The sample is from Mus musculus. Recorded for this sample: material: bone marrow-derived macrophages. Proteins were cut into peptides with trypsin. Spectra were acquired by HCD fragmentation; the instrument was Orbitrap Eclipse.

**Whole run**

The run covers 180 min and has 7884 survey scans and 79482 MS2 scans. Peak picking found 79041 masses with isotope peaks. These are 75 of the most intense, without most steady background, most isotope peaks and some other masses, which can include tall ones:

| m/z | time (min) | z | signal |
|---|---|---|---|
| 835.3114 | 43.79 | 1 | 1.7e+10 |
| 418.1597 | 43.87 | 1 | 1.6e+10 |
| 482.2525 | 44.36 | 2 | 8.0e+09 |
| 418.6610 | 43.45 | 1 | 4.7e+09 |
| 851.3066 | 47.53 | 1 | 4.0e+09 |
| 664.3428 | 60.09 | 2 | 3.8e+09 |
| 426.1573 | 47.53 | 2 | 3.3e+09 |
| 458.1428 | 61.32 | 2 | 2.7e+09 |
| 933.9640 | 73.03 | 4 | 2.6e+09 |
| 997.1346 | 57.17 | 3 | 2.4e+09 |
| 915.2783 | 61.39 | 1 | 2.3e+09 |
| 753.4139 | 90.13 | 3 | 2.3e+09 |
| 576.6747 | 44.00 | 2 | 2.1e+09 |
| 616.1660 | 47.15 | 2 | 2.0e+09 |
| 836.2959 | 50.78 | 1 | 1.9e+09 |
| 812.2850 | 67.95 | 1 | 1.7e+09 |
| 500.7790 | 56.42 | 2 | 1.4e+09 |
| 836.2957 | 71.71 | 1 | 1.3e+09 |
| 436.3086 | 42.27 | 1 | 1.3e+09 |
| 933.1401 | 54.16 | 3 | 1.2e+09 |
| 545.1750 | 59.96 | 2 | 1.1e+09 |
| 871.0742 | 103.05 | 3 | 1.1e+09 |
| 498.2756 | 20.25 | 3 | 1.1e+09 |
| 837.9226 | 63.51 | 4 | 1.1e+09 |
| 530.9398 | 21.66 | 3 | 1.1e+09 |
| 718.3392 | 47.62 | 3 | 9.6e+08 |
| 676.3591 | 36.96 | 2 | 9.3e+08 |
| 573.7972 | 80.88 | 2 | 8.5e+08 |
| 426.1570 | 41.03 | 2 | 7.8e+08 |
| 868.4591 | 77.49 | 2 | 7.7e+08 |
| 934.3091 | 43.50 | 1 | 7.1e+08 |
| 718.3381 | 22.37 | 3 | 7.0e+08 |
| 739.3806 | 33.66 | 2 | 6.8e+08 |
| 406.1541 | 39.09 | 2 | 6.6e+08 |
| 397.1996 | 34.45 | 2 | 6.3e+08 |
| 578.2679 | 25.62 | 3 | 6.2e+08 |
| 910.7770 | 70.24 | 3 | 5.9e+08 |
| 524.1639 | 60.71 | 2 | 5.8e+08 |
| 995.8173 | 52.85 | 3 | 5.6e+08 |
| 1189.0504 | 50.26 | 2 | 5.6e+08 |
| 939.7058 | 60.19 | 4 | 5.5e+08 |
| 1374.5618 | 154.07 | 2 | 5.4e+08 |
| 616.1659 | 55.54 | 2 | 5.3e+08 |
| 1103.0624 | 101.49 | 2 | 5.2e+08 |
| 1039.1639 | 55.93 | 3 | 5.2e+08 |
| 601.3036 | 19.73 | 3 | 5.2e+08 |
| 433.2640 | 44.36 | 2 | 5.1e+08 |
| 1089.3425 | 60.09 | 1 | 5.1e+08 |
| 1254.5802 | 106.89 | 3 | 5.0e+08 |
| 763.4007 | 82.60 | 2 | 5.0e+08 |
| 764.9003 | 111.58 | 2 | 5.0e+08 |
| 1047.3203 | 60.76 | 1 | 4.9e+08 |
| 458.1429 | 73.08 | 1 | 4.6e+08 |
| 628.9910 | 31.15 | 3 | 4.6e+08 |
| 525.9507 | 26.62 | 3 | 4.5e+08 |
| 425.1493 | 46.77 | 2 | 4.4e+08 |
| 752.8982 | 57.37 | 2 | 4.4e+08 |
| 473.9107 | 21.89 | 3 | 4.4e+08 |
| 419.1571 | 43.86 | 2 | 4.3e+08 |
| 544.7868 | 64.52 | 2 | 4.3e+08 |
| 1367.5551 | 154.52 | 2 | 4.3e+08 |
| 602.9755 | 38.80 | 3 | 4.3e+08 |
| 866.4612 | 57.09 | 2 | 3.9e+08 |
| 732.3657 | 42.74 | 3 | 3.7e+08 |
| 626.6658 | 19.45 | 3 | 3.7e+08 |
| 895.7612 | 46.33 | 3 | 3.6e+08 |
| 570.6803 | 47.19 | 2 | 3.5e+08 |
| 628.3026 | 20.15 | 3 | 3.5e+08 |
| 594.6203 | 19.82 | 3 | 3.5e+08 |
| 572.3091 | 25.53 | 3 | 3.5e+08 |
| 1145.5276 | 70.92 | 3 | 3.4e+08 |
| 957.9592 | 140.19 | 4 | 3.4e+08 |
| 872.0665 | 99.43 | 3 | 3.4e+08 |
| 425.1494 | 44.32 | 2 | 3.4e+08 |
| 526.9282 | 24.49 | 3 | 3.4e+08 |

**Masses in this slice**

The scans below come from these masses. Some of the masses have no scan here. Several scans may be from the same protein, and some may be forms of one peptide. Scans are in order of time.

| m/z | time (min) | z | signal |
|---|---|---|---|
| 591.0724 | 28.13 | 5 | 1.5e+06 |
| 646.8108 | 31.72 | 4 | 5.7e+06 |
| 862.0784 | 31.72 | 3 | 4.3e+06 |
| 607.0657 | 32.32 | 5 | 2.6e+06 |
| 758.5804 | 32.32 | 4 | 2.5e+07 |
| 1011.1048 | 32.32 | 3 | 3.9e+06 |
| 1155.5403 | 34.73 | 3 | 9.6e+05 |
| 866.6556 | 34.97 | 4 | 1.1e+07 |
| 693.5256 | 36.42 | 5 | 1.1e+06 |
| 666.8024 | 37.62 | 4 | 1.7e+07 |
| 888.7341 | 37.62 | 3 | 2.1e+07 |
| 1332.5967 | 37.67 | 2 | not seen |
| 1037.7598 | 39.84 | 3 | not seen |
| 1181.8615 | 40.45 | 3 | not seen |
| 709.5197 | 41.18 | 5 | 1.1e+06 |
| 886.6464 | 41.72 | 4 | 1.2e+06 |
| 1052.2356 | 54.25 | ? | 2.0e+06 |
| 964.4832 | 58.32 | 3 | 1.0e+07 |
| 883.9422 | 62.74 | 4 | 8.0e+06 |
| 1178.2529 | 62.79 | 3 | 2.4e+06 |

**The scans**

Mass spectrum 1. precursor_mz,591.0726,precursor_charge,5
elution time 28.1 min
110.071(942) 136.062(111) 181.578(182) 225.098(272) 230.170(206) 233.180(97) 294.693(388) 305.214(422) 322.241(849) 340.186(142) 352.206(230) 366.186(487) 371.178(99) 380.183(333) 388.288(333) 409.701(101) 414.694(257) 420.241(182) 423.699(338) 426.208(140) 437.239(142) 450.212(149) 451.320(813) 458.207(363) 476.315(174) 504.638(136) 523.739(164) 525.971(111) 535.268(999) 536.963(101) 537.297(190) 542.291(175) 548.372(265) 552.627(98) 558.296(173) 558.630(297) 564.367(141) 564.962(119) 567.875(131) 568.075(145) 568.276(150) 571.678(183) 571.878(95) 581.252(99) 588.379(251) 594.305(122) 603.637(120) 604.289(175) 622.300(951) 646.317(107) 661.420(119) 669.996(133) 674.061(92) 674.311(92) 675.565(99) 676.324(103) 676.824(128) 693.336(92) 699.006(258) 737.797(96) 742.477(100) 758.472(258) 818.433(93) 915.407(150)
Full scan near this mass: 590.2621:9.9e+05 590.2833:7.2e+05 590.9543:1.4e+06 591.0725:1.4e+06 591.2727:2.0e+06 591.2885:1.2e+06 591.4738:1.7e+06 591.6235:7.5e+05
Match: [TMTpro]-DDSHSAEDS[Phospho]EDEK[TMTpro]DDHK[TMTpro]
Reliability: 75%
Alternatives: [TMTpro]-DDSHS[Phospho]AEDSEDEK[TMTpro]DDHK[TMTpro] 20%
Localization is not certain.
From: Nuclear ubiquitous casein and cyclin-dependent kinase substrate 1 (Nucks1, Q80XU3)
Assignments for the first candidate: y1 at 451.320, y2 at 588.379, y2++ at 294.693, y3++ at 352.206, y4 at 818.433, b1 at 420.241, b2 at 535.268, b3 at 622.300, b4++ at 380.183, b5++ at 423.699, b7++ at 523.739, b8++ at 581.252, b3-H2O at 604.289, b4-H2O++ at 371.178, b5-H2O++ at 414.694, b6-H2O++ at 450.212, b11-H3PO4++ at 737.797, a3 at 594.305, internal SH at 225.098, immonium H at 110.071, whole tag at 305.214

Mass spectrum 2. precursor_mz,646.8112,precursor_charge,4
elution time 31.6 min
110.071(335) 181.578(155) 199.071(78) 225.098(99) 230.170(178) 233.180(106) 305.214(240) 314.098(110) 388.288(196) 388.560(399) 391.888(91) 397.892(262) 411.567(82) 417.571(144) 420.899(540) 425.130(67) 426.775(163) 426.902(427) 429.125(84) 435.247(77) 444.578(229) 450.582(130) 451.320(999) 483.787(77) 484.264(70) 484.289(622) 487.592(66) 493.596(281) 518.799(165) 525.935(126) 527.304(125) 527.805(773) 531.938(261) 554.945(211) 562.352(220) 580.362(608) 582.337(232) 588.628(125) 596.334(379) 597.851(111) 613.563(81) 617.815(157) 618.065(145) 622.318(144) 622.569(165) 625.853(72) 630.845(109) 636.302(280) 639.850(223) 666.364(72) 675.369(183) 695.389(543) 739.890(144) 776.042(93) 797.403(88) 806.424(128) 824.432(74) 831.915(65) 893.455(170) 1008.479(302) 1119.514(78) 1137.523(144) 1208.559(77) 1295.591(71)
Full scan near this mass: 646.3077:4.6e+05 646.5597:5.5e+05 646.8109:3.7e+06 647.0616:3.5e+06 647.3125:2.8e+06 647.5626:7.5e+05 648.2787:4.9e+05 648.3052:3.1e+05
Match: [TMTpro]-K[TMTpro]DDSHSAEDS[Phospho]EDEK[TMTpro]
Reliability: 99%
From: Nuclear ubiquitous casein and cyclin-dependent kinase substrate 1 (Nucks1, Q80XU3)
Assignments: y1 at 451.320, y2 at 580.362, y3 at 695.389, y4 at 824.432, b2++ at 426.775, b3++ at 484.289, b4++ at 527.805, b5++ at 596.334, b5+++ at 397.892, b6++ at 639.850, b6+++ at 426.902, b7++ at 675.369, b7+++ at 450.582, b8++ at 739.890, b8+++ at 493.596, b9++ at 797.403, b9+++ at 531.938, y2-H2O at 562.352, y4-H2O at 806.424, y5-H3PO4 at 893.455, y6-H3PO4 at 1008.479, y7-H3PO4 at 1137.523, y8-H3PO4 at 1208.559, y9-H3PO4 at 1295.591, b4-H2O++ at 518.799, b6-H2O++ at 630.845, b7-H2O++ at 666.364, b10-H3PO4++ at 831.915, precursor-H3PO4++++ at 622.318, internal SH at 225.098, immonium H at 110.071, whole tag at 305.214, precursor-H3PO4++++ iso1 at 622.569

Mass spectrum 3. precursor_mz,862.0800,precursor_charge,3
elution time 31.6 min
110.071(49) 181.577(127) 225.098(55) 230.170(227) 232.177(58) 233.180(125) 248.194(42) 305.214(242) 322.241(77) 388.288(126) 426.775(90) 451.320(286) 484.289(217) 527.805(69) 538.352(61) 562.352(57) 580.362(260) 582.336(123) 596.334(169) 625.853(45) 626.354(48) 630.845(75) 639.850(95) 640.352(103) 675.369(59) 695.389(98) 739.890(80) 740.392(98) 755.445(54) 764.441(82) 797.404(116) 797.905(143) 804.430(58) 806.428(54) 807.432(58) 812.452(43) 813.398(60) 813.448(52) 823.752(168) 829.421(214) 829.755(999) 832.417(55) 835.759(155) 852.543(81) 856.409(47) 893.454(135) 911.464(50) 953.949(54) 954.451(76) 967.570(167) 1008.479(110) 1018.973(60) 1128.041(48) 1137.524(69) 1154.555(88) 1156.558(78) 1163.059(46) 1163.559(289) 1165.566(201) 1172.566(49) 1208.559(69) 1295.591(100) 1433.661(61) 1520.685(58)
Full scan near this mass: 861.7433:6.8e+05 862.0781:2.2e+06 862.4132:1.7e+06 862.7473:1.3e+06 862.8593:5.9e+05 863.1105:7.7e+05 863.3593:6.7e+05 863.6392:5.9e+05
The same neutral mass as scan 2, in a different charge state and at about the same time. Recurring here: scan 2's b5++, b6++, b7++, b8++, b9++, y1, y2 and y3.
Match: [TMTpro]-K[TMTpro]DDSHSAEDS[Phospho]EDEK[TMTpro]
Reliability: 99%
From: Nuclear ubiquitous casein and cyclin-dependent kinase substrate 1 (Nucks1, Q80XU3)
Assignments: y1 at 451.320, y2 at 580.362, y3 at 695.389, b2 at 852.543, b2++ at 426.775, b3 at 967.570, b3++ at 484.289, b4++ at 527.805, b5++ at 596.334, b6++ at 639.850, b7++ at 675.369, b8++ at 739.890, b9++ at 797.404, y2-H2O at 562.352, y4-H2O at 806.428, y5-H3PO4 at 893.454, y6-H3PO4 at 1008.479, y7-H3PO4 at 1137.524, y8-H3PO4 at 1208.559, y9-H3PO4 at 1295.591, b6-H2O++ at 630.845, b12-H3PO4++ at 953.949, precursor-H3PO4+++ at 829.421, precursor-NH3+++ at 856.409, immonium H at 110.071, whole tag at 305.214, b6++ iso1 at 640.352, b8++ iso1 at 740.392, b9++ iso1 at 797.905, b12-H3PO4++ iso1 at 954.451

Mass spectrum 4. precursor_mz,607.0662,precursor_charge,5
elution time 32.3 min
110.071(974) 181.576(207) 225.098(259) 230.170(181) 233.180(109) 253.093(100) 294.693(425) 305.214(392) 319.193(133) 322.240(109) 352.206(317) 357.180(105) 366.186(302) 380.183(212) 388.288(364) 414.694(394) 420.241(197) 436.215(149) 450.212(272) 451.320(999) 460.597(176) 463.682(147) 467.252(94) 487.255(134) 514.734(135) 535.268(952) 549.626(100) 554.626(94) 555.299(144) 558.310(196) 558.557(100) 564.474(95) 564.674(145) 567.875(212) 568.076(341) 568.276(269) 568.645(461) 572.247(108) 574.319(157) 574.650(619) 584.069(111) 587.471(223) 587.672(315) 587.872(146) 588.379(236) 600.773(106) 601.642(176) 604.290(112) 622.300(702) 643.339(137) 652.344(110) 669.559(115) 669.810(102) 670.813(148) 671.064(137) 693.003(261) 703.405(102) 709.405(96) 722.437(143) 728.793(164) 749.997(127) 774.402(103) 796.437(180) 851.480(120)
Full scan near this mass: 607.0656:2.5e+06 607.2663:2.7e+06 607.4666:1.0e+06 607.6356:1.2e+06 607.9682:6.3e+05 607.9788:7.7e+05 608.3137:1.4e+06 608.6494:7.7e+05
Match: [TMTpro]-DDSHS[Phospho]AEDS[Phospho]EDEK[TMTpro]DDHK[TMTpro]
Reliability: 99%
From: Nuclear ubiquitous casein and cyclin-dependent kinase substrate 1 (Nucks1, Q80XU3)
Assignments: y1 at 451.320, y2 at 588.379, y2++ at 294.693, y3 at 703.405, y3++ at 352.206, y6+++ at 460.597, b1 at 420.241, b2 at 535.268, b3 at 622.300, b4++ at 380.183, b5++ at 463.682, b3-H2O at 604.290, b5-H3PO4++ at 414.694, b6-H3PO4++ at 450.212, b7-H3PO4++ at 514.734, b8-H3PO4++ at 572.247, precursor-H3PO4^5 at 587.471, internal SH at 225.098, internal DH at 253.093, immonium H at 110.071, whole tag at 305.214, precursor-H3PO4^5 iso1 at 587.672, precursor-H3PO4^5 iso2 at 587.872

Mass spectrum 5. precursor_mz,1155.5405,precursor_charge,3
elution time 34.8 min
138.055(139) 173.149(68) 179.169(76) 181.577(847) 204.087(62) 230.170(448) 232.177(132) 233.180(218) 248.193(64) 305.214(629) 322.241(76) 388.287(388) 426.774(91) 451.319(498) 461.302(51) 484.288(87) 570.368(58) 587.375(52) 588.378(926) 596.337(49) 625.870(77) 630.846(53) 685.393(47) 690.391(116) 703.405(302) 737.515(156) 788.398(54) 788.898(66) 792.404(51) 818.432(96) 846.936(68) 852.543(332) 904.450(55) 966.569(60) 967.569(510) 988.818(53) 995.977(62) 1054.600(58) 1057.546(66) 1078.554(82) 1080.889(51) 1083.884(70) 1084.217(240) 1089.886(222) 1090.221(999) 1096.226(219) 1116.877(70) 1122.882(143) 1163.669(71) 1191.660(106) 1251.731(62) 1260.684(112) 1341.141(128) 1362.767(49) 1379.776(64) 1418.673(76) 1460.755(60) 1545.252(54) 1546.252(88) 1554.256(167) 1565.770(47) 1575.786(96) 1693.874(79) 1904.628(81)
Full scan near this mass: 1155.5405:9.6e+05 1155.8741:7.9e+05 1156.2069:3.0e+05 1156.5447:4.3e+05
Match: [TMTpro]-K[TMTpro]DDSHS[Phospho]AEDS[Phospho]EDEK[TMTpro]DDHK[TMTpro] at M+1
Reliability: 99%
From: Nuclear ubiquitous casein and cyclin-dependent kinase substrate 1 (Nucks1, Q80XU3)
Assignments: y1 at 451.319, y2 at 588.378, y3 at 703.405, y4 at 818.432, y5++ at 625.870, y6 at 1379.776, y6++ at 690.391, b1 at 737.515, b2 at 852.543, b2++ at 426.774, b3 at 967.569, b3++ at 484.288, b4 at 1054.600, b5 at 1191.660, b5++ at 596.337, y2-H2O at 570.368, y3-H2O at 685.393, y9-H3PO4++ at 846.936, y10-H3PO4++ at 904.450, b6-H3PO4 at 1260.684, b6-H3PO4++ at 630.846, b8-H3PO4 at 1460.755, b9-H3PO4 at 1575.786, b9-H3PO4++ at 788.398, a5 at 1163.669, internal DEK[TMTpro]D at 792.404, whole tag at 305.214, b9-H3PO4++ iso1 at 788.898

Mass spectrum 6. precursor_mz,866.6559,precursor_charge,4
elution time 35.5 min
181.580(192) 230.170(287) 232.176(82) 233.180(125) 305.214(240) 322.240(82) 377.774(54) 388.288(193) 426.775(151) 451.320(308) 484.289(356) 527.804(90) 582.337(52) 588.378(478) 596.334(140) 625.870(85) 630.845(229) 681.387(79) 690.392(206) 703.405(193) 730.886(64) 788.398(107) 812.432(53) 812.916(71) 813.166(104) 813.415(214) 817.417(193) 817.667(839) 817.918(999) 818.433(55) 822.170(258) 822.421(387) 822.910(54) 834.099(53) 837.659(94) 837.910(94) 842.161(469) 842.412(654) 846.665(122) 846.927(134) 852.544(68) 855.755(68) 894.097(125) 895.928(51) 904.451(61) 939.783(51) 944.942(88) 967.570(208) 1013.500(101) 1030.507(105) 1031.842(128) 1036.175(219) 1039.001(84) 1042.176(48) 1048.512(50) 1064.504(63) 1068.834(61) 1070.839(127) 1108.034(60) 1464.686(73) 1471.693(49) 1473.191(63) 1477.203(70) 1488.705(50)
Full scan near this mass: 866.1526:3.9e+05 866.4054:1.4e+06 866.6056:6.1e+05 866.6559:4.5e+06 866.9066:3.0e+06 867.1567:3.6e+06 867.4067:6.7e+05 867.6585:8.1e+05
Compared with scan 4, the neutral mass is about 432.30 Da heavier. The peaks in common include scan 4's y1, y2 and y3. Shifted by that mass, divided by the ion's charge: scan 4's b1 to 852.544 (b2 here), b2 to 967.570 (b3 here), b4++ to 596.334 (b5++ here).
Match: [TMTpro]-K[TMTpro]DDSHS[Phospho]AEDS[Phospho]EDEK[TMTpro]DDHK[TMTpro]
Reliability: 99%
From: Nuclear ubiquitous casein and cyclin-dependent kinase substrate 1 (Nucks1, Q80XU3)
Assignments: y1 at 451.320, y2 at 588.378, y3 at 703.405, y4 at 818.433, y5++ at 625.870, y6++ at 690.392, y8++ at 812.432, y9++ at 895.928, b2 at 852.544, b2++ at 426.775, b3 at 967.570, b3++ at 484.289, b4++ at 527.804, b5++ at 596.334, y6-H2O++ at 681.387, y10-H3PO4++ at 904.451, b6-H3PO4++ at 630.845, b8-H3PO4++ at 730.886, b9-H3PO4++ at 788.398, precursor-H3PO4++++ at 842.161, whole tag at 305.214, precursor-H3PO4++++ iso1 at 842.412

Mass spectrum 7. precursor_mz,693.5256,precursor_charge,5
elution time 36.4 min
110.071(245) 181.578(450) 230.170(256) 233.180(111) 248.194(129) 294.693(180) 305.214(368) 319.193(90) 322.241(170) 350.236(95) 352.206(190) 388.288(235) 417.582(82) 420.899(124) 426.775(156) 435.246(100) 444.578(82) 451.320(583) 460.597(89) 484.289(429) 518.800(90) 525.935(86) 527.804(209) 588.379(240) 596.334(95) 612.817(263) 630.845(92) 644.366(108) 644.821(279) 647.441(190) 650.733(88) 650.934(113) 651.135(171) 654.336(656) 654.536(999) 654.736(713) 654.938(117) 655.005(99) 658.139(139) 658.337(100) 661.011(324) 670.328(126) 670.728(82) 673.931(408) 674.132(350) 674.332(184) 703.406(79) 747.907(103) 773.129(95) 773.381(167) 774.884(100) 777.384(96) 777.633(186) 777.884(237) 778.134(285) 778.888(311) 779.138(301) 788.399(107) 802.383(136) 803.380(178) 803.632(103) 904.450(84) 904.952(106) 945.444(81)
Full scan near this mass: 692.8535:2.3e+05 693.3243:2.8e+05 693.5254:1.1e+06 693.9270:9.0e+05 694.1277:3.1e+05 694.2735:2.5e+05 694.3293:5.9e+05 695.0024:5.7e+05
Same neutral mass as scan 6, in a different charge state. Shared peaks include that scan's b2++, b3++, b4++, b5++, y1, y2 and y3.
Match: [TMTpro]-K[TMTpro]DDSHS[Phospho]AEDS[Phospho]EDEK[TMTpro]DDHK[TMTpro]
Reliability: 95%
Alternatives: [TMTpro]-K[TMTpro]DDS[Phospho]HSAEDS[Phospho]EDEK[TMTpro]DDHK[TMTpro] 5%
Localization is not certain.
From: Nuclear ubiquitous casein and cyclin-dependent kinase substrate 1 (Nucks1, Q80XU3)
Assignments for the first candidate: y1 at 451.320, y2 at 588.379, y2++ at 294.693, y3 at 703.406, y3++ at 352.206, y5+++ at 417.582, y6+++ at 460.597, y7++ at 747.907, b2++ at 426.775, b3++ at 484.289, b4++ at 527.804, b5++ at 596.334, y10-H3PO4++ at 904.450, b4-H2O++ at 518.800, b6-H3PO4++ at 630.845, b9-H3PO4++ at 788.399, precursor-H3PO4^5 at 673.931, immonium H at 110.071, whole tag at 305.214, precursor-H3PO4^5 iso1 at 674.132, precursor-H3PO4^5 iso2 at 674.332, y10-H3PO4++ iso1 at 904.952

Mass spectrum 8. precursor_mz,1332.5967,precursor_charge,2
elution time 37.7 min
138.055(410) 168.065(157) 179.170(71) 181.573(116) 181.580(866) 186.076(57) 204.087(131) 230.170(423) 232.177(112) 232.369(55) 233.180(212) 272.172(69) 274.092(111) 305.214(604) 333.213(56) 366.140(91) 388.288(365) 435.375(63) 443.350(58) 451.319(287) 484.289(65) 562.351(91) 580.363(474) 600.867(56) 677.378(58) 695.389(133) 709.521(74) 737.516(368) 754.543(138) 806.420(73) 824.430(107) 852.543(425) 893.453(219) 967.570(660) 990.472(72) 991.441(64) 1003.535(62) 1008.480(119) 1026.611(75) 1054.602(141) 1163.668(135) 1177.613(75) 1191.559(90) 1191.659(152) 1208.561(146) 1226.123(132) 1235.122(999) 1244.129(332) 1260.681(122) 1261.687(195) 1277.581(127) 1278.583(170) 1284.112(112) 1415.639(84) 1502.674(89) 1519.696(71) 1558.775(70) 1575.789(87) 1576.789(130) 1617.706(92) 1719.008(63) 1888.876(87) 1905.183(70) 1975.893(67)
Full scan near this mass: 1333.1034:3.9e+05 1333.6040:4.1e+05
Compared with scan 3, the neutral mass is about 79.96 Da heavier. Recurring here: scan 3's b2, b3, y1, y2 and y3.
Match: [TMTpro]-K[TMTpro]DDSHS[Phospho]AEDS[Phospho]EDEK[TMTpro]
Reliability: 99%
From: Nuclear ubiquitous casein and cyclin-dependent kinase substrate 1 (Nucks1, Q80XU3)
Assignments: y1 at 451.319, y2 at 580.363, y3 at 695.389, y4 at 824.430, b1 at 737.516, b2 at 852.543, b3 at 967.570, b4 at 1054.602, b5 at 1191.659, y2-H2O at 562.351, y3-H2O at 677.378, y4-H2O at 806.420, y5-H3PO4 at 893.453, y6-H3PO4 at 1008.480, y8-H3PO4 at 1208.561, b6-H3PO4 at 1260.681, b9-H3PO4 at 1575.789, a1 at 709.521, a4 at 1026.611, a5 at 1163.668, whole tag at 305.214, b9-H3PO4 iso1 at 1576.789

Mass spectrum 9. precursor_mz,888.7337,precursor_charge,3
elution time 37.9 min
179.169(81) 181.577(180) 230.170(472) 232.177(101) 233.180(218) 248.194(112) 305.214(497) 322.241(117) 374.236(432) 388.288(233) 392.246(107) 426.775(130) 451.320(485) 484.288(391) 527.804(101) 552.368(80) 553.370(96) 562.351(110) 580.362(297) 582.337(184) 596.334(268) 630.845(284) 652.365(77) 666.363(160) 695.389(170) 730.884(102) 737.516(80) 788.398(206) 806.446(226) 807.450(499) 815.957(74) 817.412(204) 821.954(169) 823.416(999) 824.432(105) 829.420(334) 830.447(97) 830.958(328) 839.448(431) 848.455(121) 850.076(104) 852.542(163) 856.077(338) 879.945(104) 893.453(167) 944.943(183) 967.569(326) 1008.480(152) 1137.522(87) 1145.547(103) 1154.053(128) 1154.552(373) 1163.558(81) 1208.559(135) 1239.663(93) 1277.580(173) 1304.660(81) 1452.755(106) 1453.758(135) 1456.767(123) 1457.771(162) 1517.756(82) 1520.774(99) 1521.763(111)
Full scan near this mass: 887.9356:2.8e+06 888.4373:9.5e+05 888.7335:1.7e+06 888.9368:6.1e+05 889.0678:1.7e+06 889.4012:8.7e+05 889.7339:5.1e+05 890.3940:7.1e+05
The same neutral mass as scan 8, in a different charge state and at about the same time. Shared peaks include that scan's b1, b2, b3, y1, y2, y3 and y4.
Match: [TMTpro]-K[TMTpro]DDSHS[Phospho]AEDS[Phospho]EDEK[TMTpro]
Reliability: 99%
From: Nuclear ubiquitous casein and cyclin-dependent kinase substrate 1 (Nucks1, Q80XU3)
Assignments: y1 at 451.320, y2 at 580.362, y3 at 695.389, y4 at 824.432, b1 at 737.516, b2 at 852.542, b2++ at 426.775, b3 at 967.569, b3++ at 484.288, b4++ at 527.804, b5++ at 596.334, y2-H2O at 562.351, y5-H3PO4 at 893.453, y6-H3PO4 at 1008.480, y7-H3PO4 at 1137.522, y8-H3PO4 at 1208.559, b6-H3PO4++ at 630.845, b7-H3PO4++ at 666.363, b8-H3PO4++ at 730.884, b9-H3PO4++ at 788.398, precursor-H3PO4+++ at 856.077, whole tag at 305.214

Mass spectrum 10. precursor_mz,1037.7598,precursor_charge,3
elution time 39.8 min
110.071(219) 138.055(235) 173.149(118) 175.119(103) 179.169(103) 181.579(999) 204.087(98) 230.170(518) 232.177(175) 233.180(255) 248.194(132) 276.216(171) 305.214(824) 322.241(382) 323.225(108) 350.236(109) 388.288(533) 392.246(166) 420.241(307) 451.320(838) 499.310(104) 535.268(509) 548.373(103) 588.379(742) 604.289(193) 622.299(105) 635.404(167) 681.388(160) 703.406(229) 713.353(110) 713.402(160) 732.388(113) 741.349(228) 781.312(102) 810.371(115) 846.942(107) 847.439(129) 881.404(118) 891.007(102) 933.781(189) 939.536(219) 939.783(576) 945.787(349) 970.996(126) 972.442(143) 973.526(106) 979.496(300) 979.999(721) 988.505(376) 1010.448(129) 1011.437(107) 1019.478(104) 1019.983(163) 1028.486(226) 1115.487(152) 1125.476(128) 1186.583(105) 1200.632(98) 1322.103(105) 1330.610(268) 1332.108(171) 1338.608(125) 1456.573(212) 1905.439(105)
Match: [TMTpro]-DDS[Phospho]HS[Phospho]AEDS[Phospho]EDEK[TMTpro]DDHK[TMTpro]
Reliability: 25%
From: Nuclear ubiquitous casein and cyclin-dependent kinase substrate 1 (Nucks1, Q80XU3), if the peptide is right
Assignments: y1 at 451.320, y2 at 588.379, y3 at 703.406, b1 at 420.241, b2 at 535.268, y6-H2O++ at 681.388, y9-H3PO4++ at 846.942, b3-H3PO4 at 604.289, b4-H3PO4 at 741.349, a1 at 392.246, immonium H at 110.071, whole tag at 305.214, y9-H3PO4++ iso1 at 847.439

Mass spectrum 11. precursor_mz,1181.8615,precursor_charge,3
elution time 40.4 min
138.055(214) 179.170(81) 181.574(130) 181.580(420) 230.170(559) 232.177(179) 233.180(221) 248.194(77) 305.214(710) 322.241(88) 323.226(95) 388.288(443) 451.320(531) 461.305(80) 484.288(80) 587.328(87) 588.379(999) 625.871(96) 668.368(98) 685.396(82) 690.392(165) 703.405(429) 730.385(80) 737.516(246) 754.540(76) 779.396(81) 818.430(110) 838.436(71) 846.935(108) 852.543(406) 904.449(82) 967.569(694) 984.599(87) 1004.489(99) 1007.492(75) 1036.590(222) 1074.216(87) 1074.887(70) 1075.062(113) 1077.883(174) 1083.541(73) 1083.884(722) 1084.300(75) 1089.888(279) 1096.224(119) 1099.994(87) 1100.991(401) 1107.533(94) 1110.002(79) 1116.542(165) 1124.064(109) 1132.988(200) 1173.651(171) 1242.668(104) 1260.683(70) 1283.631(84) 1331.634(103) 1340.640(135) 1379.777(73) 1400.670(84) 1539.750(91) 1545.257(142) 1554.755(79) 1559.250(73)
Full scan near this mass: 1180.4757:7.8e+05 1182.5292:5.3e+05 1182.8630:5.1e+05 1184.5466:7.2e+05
Relative to scan 6, this peptide measures about 79.97 Da heavier. The peaks in common include that scan's b3, b3++, y1, y2, y3, y4, y5++ and y6++.
Match: [TMTpro]-K[TMTpro]DDS[Phospho]HS[Phospho]AEDS[Phospho]EDEK[TMTpro]DDHK[TMTpro]
Reliability: 75%
From: Nuclear ubiquitous casein and cyclin-dependent kinase substrate 1 (Nucks1, Q80XU3), if the peptide is right
Assignments: y1 at 451.320, y2 at 588.379, y3 at 703.405, y4 at 818.430, y5++ at 625.871, y6 at 1379.777, y6++ at 690.392, b1 at 737.516, b2 at 852.543, b3 at 967.569, b3++ at 484.288, y3-H2O at 685.396, y9-H3PO4++ at 846.935, y10-H3PO4++ at 904.449, y12-H3PO4++ at 1004.489, b4-H3PO4 at 1036.590, b5-H3PO4 at 1173.651, b5-H3PO4++ at 587.328, b6-H3PO4 at 1340.640, whole tag at 305.214

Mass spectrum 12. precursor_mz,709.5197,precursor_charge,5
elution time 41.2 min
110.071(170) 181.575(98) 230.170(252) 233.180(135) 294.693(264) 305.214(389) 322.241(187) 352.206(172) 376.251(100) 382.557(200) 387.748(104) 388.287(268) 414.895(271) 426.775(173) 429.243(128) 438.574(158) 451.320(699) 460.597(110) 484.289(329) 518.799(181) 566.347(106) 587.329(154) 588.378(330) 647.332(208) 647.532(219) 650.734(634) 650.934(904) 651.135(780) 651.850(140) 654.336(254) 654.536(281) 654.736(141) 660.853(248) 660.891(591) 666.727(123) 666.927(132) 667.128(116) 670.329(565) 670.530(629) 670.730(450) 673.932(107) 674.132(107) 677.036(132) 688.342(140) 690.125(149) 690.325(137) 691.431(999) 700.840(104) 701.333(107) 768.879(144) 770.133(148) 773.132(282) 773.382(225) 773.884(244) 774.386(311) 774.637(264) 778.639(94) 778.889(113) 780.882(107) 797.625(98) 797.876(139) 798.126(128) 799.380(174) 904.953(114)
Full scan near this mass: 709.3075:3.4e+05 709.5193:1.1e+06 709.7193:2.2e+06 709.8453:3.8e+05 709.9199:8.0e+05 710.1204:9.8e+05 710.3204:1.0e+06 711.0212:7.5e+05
Compared with scan 6, the neutral mass is about 79.97 Da heavier. The peaks in common include that scan's b2++, b3++, y1 and y2.
Match: [TMTpro]-K[TMTpro]DDS[Phospho]HS[Phospho]AEDS[Phospho]EDEK[TMTpro]DDHK[TMTpro]
Reliability: 85%
From: Nuclear ubiquitous casein and cyclin-dependent kinase substrate 1 (Nucks1, Q80XU3)
Assignments: y1 at 451.320, y2 at 588.378, y2++ at 294.693, y3++ at 352.206, y6+++ at 460.597, b2++ at 426.775, b3++ at 484.289, b4-H3PO4++ at 518.799, b5-H3PO4++ at 587.329, immonium H at 110.071, whole tag at 305.214

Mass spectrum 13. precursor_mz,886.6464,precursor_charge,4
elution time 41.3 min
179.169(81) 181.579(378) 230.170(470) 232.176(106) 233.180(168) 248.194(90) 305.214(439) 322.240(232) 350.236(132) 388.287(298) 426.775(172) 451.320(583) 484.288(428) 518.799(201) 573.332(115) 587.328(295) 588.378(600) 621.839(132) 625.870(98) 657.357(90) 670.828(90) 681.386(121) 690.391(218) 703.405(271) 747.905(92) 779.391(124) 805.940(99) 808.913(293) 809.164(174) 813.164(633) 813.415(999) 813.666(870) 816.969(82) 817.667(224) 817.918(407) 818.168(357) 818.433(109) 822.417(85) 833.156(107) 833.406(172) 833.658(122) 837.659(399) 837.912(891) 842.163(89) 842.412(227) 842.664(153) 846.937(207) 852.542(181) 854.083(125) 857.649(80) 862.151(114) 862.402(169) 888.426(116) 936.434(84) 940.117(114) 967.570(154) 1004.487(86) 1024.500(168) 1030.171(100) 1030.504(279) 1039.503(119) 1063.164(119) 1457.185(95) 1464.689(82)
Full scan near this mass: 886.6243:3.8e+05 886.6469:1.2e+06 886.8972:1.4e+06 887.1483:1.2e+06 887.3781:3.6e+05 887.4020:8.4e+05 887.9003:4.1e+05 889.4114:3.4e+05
Same neutral mass as scan 12, in a different charge state and at about the same time. The peaks in common include scan 12's b2++, b3++, y1 and y2.
Match: [TMTpro]-K[TMTpro]DDS[Phospho]HS[Phospho]AEDS[Phospho]EDEK[TMTpro]DDHK[TMTpro]
Reliability: 95%
From: Nuclear ubiquitous casein and cyclin-dependent kinase substrate 1 (Nucks1, Q80XU3)
Assignments: y1 at 451.320, y2 at 588.378, y3 at 703.405, y4 at 818.433, y5++ at 625.870, y6++ at 690.391, y7++ at 747.905, b2 at 852.542, b2++ at 426.775, b3 at 967.570, b3++ at 484.288, y6-H2O++ at 681.386, y9-H3PO4++ at 846.937, y12-H3PO4++ at 1004.487, b4-H3PO4++ at 518.799, b5-H3PO4++ at 587.328, b6-H3PO4++ at 670.828, precursor-H3PO4++++ at 862.151, whole tag at 305.214, precursor-H3PO4++++ iso1 at 862.402

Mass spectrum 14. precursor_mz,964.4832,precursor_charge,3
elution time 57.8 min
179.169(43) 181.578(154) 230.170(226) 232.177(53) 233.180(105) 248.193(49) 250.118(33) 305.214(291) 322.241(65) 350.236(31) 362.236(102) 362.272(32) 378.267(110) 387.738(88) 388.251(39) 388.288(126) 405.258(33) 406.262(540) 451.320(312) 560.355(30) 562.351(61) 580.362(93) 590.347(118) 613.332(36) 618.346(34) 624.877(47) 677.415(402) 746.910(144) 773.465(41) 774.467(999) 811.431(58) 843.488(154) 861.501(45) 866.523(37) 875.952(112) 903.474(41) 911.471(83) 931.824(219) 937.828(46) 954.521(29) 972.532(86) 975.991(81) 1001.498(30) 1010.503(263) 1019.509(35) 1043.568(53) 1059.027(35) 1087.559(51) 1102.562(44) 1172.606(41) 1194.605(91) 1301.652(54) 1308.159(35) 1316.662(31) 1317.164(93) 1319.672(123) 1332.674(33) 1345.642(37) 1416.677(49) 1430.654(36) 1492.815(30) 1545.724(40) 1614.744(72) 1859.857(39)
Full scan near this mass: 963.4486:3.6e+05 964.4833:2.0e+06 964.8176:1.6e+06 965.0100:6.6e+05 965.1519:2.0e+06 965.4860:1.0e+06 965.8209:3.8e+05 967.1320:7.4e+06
Match: [TMTpro]-TPSPK[TMTpro]EEDEEAES[Phospho]PPEK[TMTpro]
Reliability: 99%
From: Nuclear ubiquitous casein and cyclin-dependent kinase substrate 1 (Nucks1, Q80XU3)
Assignments: y1 at 451.320, y2 at 580.362, y3 at 677.415, y4 at 774.467, y4++ at 387.738, b1 at 406.262, b3 at 590.347, b5++ at 560.355, b6++ at 624.877, b8 at 1492.815, b8++ at 746.910, b9++ at 811.431, b10++ at 875.952, b11++ at 911.471, b12++ at 975.991, y5-H3PO4 at 843.488, y6-H3PO4 at 972.532, y7-H3PO4 at 1043.568, y8-H3PO4 at 1172.606, y9-H3PO4 at 1301.652, y10-H3PO4 at 1416.677, y11-H3PO4 at 1545.724, y14-H3PO4++ at 1102.562, y16-H3PO4++ at 1194.605, b13-H3PO4++ at 1010.503, b14-H3PO4++ at 1059.027, a1 at 378.267, a3 at 562.351, precursor-H3PO4+++ at 931.824, internal PK[TMTpro]EED at 903.474, whole tag at 305.214

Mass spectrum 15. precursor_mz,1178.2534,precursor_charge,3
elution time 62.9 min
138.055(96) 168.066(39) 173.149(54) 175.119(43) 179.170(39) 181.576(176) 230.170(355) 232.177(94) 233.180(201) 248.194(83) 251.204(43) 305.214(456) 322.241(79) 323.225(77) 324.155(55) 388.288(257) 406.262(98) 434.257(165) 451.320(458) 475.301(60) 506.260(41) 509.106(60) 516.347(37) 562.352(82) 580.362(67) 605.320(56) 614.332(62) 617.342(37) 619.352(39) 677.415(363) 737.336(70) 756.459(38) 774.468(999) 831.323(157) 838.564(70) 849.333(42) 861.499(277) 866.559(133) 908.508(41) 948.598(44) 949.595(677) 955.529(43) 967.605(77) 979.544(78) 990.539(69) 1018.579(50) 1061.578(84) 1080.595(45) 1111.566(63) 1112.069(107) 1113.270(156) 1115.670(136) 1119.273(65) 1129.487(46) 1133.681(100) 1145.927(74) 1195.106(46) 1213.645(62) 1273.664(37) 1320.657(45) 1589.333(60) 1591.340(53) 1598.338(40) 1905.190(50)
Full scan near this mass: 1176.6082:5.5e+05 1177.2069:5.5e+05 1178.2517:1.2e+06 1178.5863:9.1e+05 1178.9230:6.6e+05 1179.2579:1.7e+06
Compared with scan 14, the neutral mass is about 641.31 Da heavier. Shared peaks include scan 14's y1, y2, y3 and y4.
Match: [TMTpro]-EK[TMTpro]T[Phospho]PS[Phospho]PK[TMTpro]EEDEEAESPPEK[TMTpro]
Reliability: 99%
From: Nuclear ubiquitous casein and cyclin-dependent kinase substrate 1 (Nucks1, Q80XU3)
Assignments: y1 at 451.320, y2 at 580.362, y3 at 677.415, y4 at 774.468, y5 at 861.499, y6 at 990.539, y7 at 1061.578, y14++ at 1111.566, b1 at 434.257, b2 at 866.559, y2-H2O at 562.352, y4-H2O at 756.459, b3-H3PO4 at 949.595, b3-H3PO4++ at 475.301, b5-H3PO4 at 1213.645, a1 at 406.262, a2 at 838.564, internal PPE at 324.155, whole tag at 305.214, y14++ iso1 at 1112.069

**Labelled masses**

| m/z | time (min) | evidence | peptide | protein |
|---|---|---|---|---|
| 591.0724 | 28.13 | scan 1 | [TMTpro]-DDSHSAEDS[Phospho]EDEK[TMTpro]DDHK[TMTpro] (site uncertain) | Nucks1 |
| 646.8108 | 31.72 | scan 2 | [TMTpro]-K[TMTpro]DDSHSAEDS[Phospho]EDEK[TMTpro] | Nucks1 |
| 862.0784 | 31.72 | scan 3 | [TMTpro]-K[TMTpro]DDSHSAEDS[Phospho]EDEK[TMTpro] | Nucks1 |
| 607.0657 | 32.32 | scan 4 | [TMTpro]-DDSHS[Phospho]AEDS[Phospho]EDEK[TMTpro]DDHK[TMTpro] | Nucks1 |
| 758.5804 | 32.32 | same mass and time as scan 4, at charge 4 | [TMTpro]-DDSHS[Phospho]AEDS[Phospho]EDEK[TMTpro]DDHK[TMTpro] | Nucks1 |
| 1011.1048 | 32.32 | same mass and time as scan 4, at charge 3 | [TMTpro]-DDSHS[Phospho]AEDS[Phospho]EDEK[TMTpro]DDHK[TMTpro] | Nucks1 |
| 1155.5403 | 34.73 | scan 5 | [TMTpro]-K[TMTpro]DDSHS[Phospho]AEDS[Phospho]EDEK[TMTpro]DDHK[TMTpro] at M+1 | Nucks1 |
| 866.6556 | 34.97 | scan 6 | [TMTpro]-K[TMTpro]DDSHS[Phospho]AEDS[Phospho]EDEK[TMTpro]DDHK[TMTpro] | Nucks1 |
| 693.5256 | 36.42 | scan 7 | [TMTpro]-K[TMTpro]DDSHS[Phospho]AEDS[Phospho]EDEK[TMTpro]DDHK[TMTpro] (site uncertain) | Nucks1 |
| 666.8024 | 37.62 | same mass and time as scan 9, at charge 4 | [TMTpro]-K[TMTpro]DDSHS[Phospho]AEDS[Phospho]EDEK[TMTpro] | Nucks1 |
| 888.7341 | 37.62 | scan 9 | [TMTpro]-K[TMTpro]DDSHS[Phospho]AEDS[Phospho]EDEK[TMTpro] | Nucks1 |
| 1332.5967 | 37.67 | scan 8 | [TMTpro]-K[TMTpro]DDSHS[Phospho]AEDS[Phospho]EDEK[TMTpro] | Nucks1 |
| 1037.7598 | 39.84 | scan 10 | [TMTpro]-DDS[Phospho]HS[Phospho]AEDS[Phospho]EDEK[TMTpro]DDHK[TMTpro] (only a guess) | Nucks1, if the peptide is right |
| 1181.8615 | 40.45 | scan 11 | [TMTpro]-K[TMTpro]DDS[Phospho]HS[Phospho]AEDS[Phospho]EDEK[TMTpro]DDHK[TMTpro] (uncertain) | Nucks1, if the peptide is right |
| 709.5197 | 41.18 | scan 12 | [TMTpro]-K[TMTpro]DDS[Phospho]HS[Phospho]AEDS[Phospho]EDEK[TMTpro]DDHK[TMTpro] | Nucks1 |
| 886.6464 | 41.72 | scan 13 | [TMTpro]-K[TMTpro]DDS[Phospho]HS[Phospho]AEDS[Phospho]EDEK[TMTpro]DDHK[TMTpro] | Nucks1 |
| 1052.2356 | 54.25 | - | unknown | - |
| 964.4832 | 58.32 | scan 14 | [TMTpro]-TPSPK[TMTpro]EEDEEAES[Phospho]PPEK[TMTpro] | Nucks1 |
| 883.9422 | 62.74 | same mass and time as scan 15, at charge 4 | [TMTpro]-EK[TMTpro]T[Phospho]PS[Phospho]PK[TMTpro]EEDEEAESPPEK[TMTpro] | Nucks1 |
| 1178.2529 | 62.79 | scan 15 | [TMTpro]-EK[TMTpro]T[Phospho]PS[Phospho]PK[TMTpro]EEDEEAESPPEK[TMTpro] | Nucks1 |

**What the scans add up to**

- Scans 1, 2, 3, 4, 5, 6, 7, 8, 9, 12, 13, 14 and 15: 5 peptides of Nuclear ubiquitous casein and cyclin-dependent kinase substrate 1 (Nucks1, Q80XU3). These scans cover residues 70-87 and 200-218 of its 234 residues. Scans 10 and 11 may belong here too.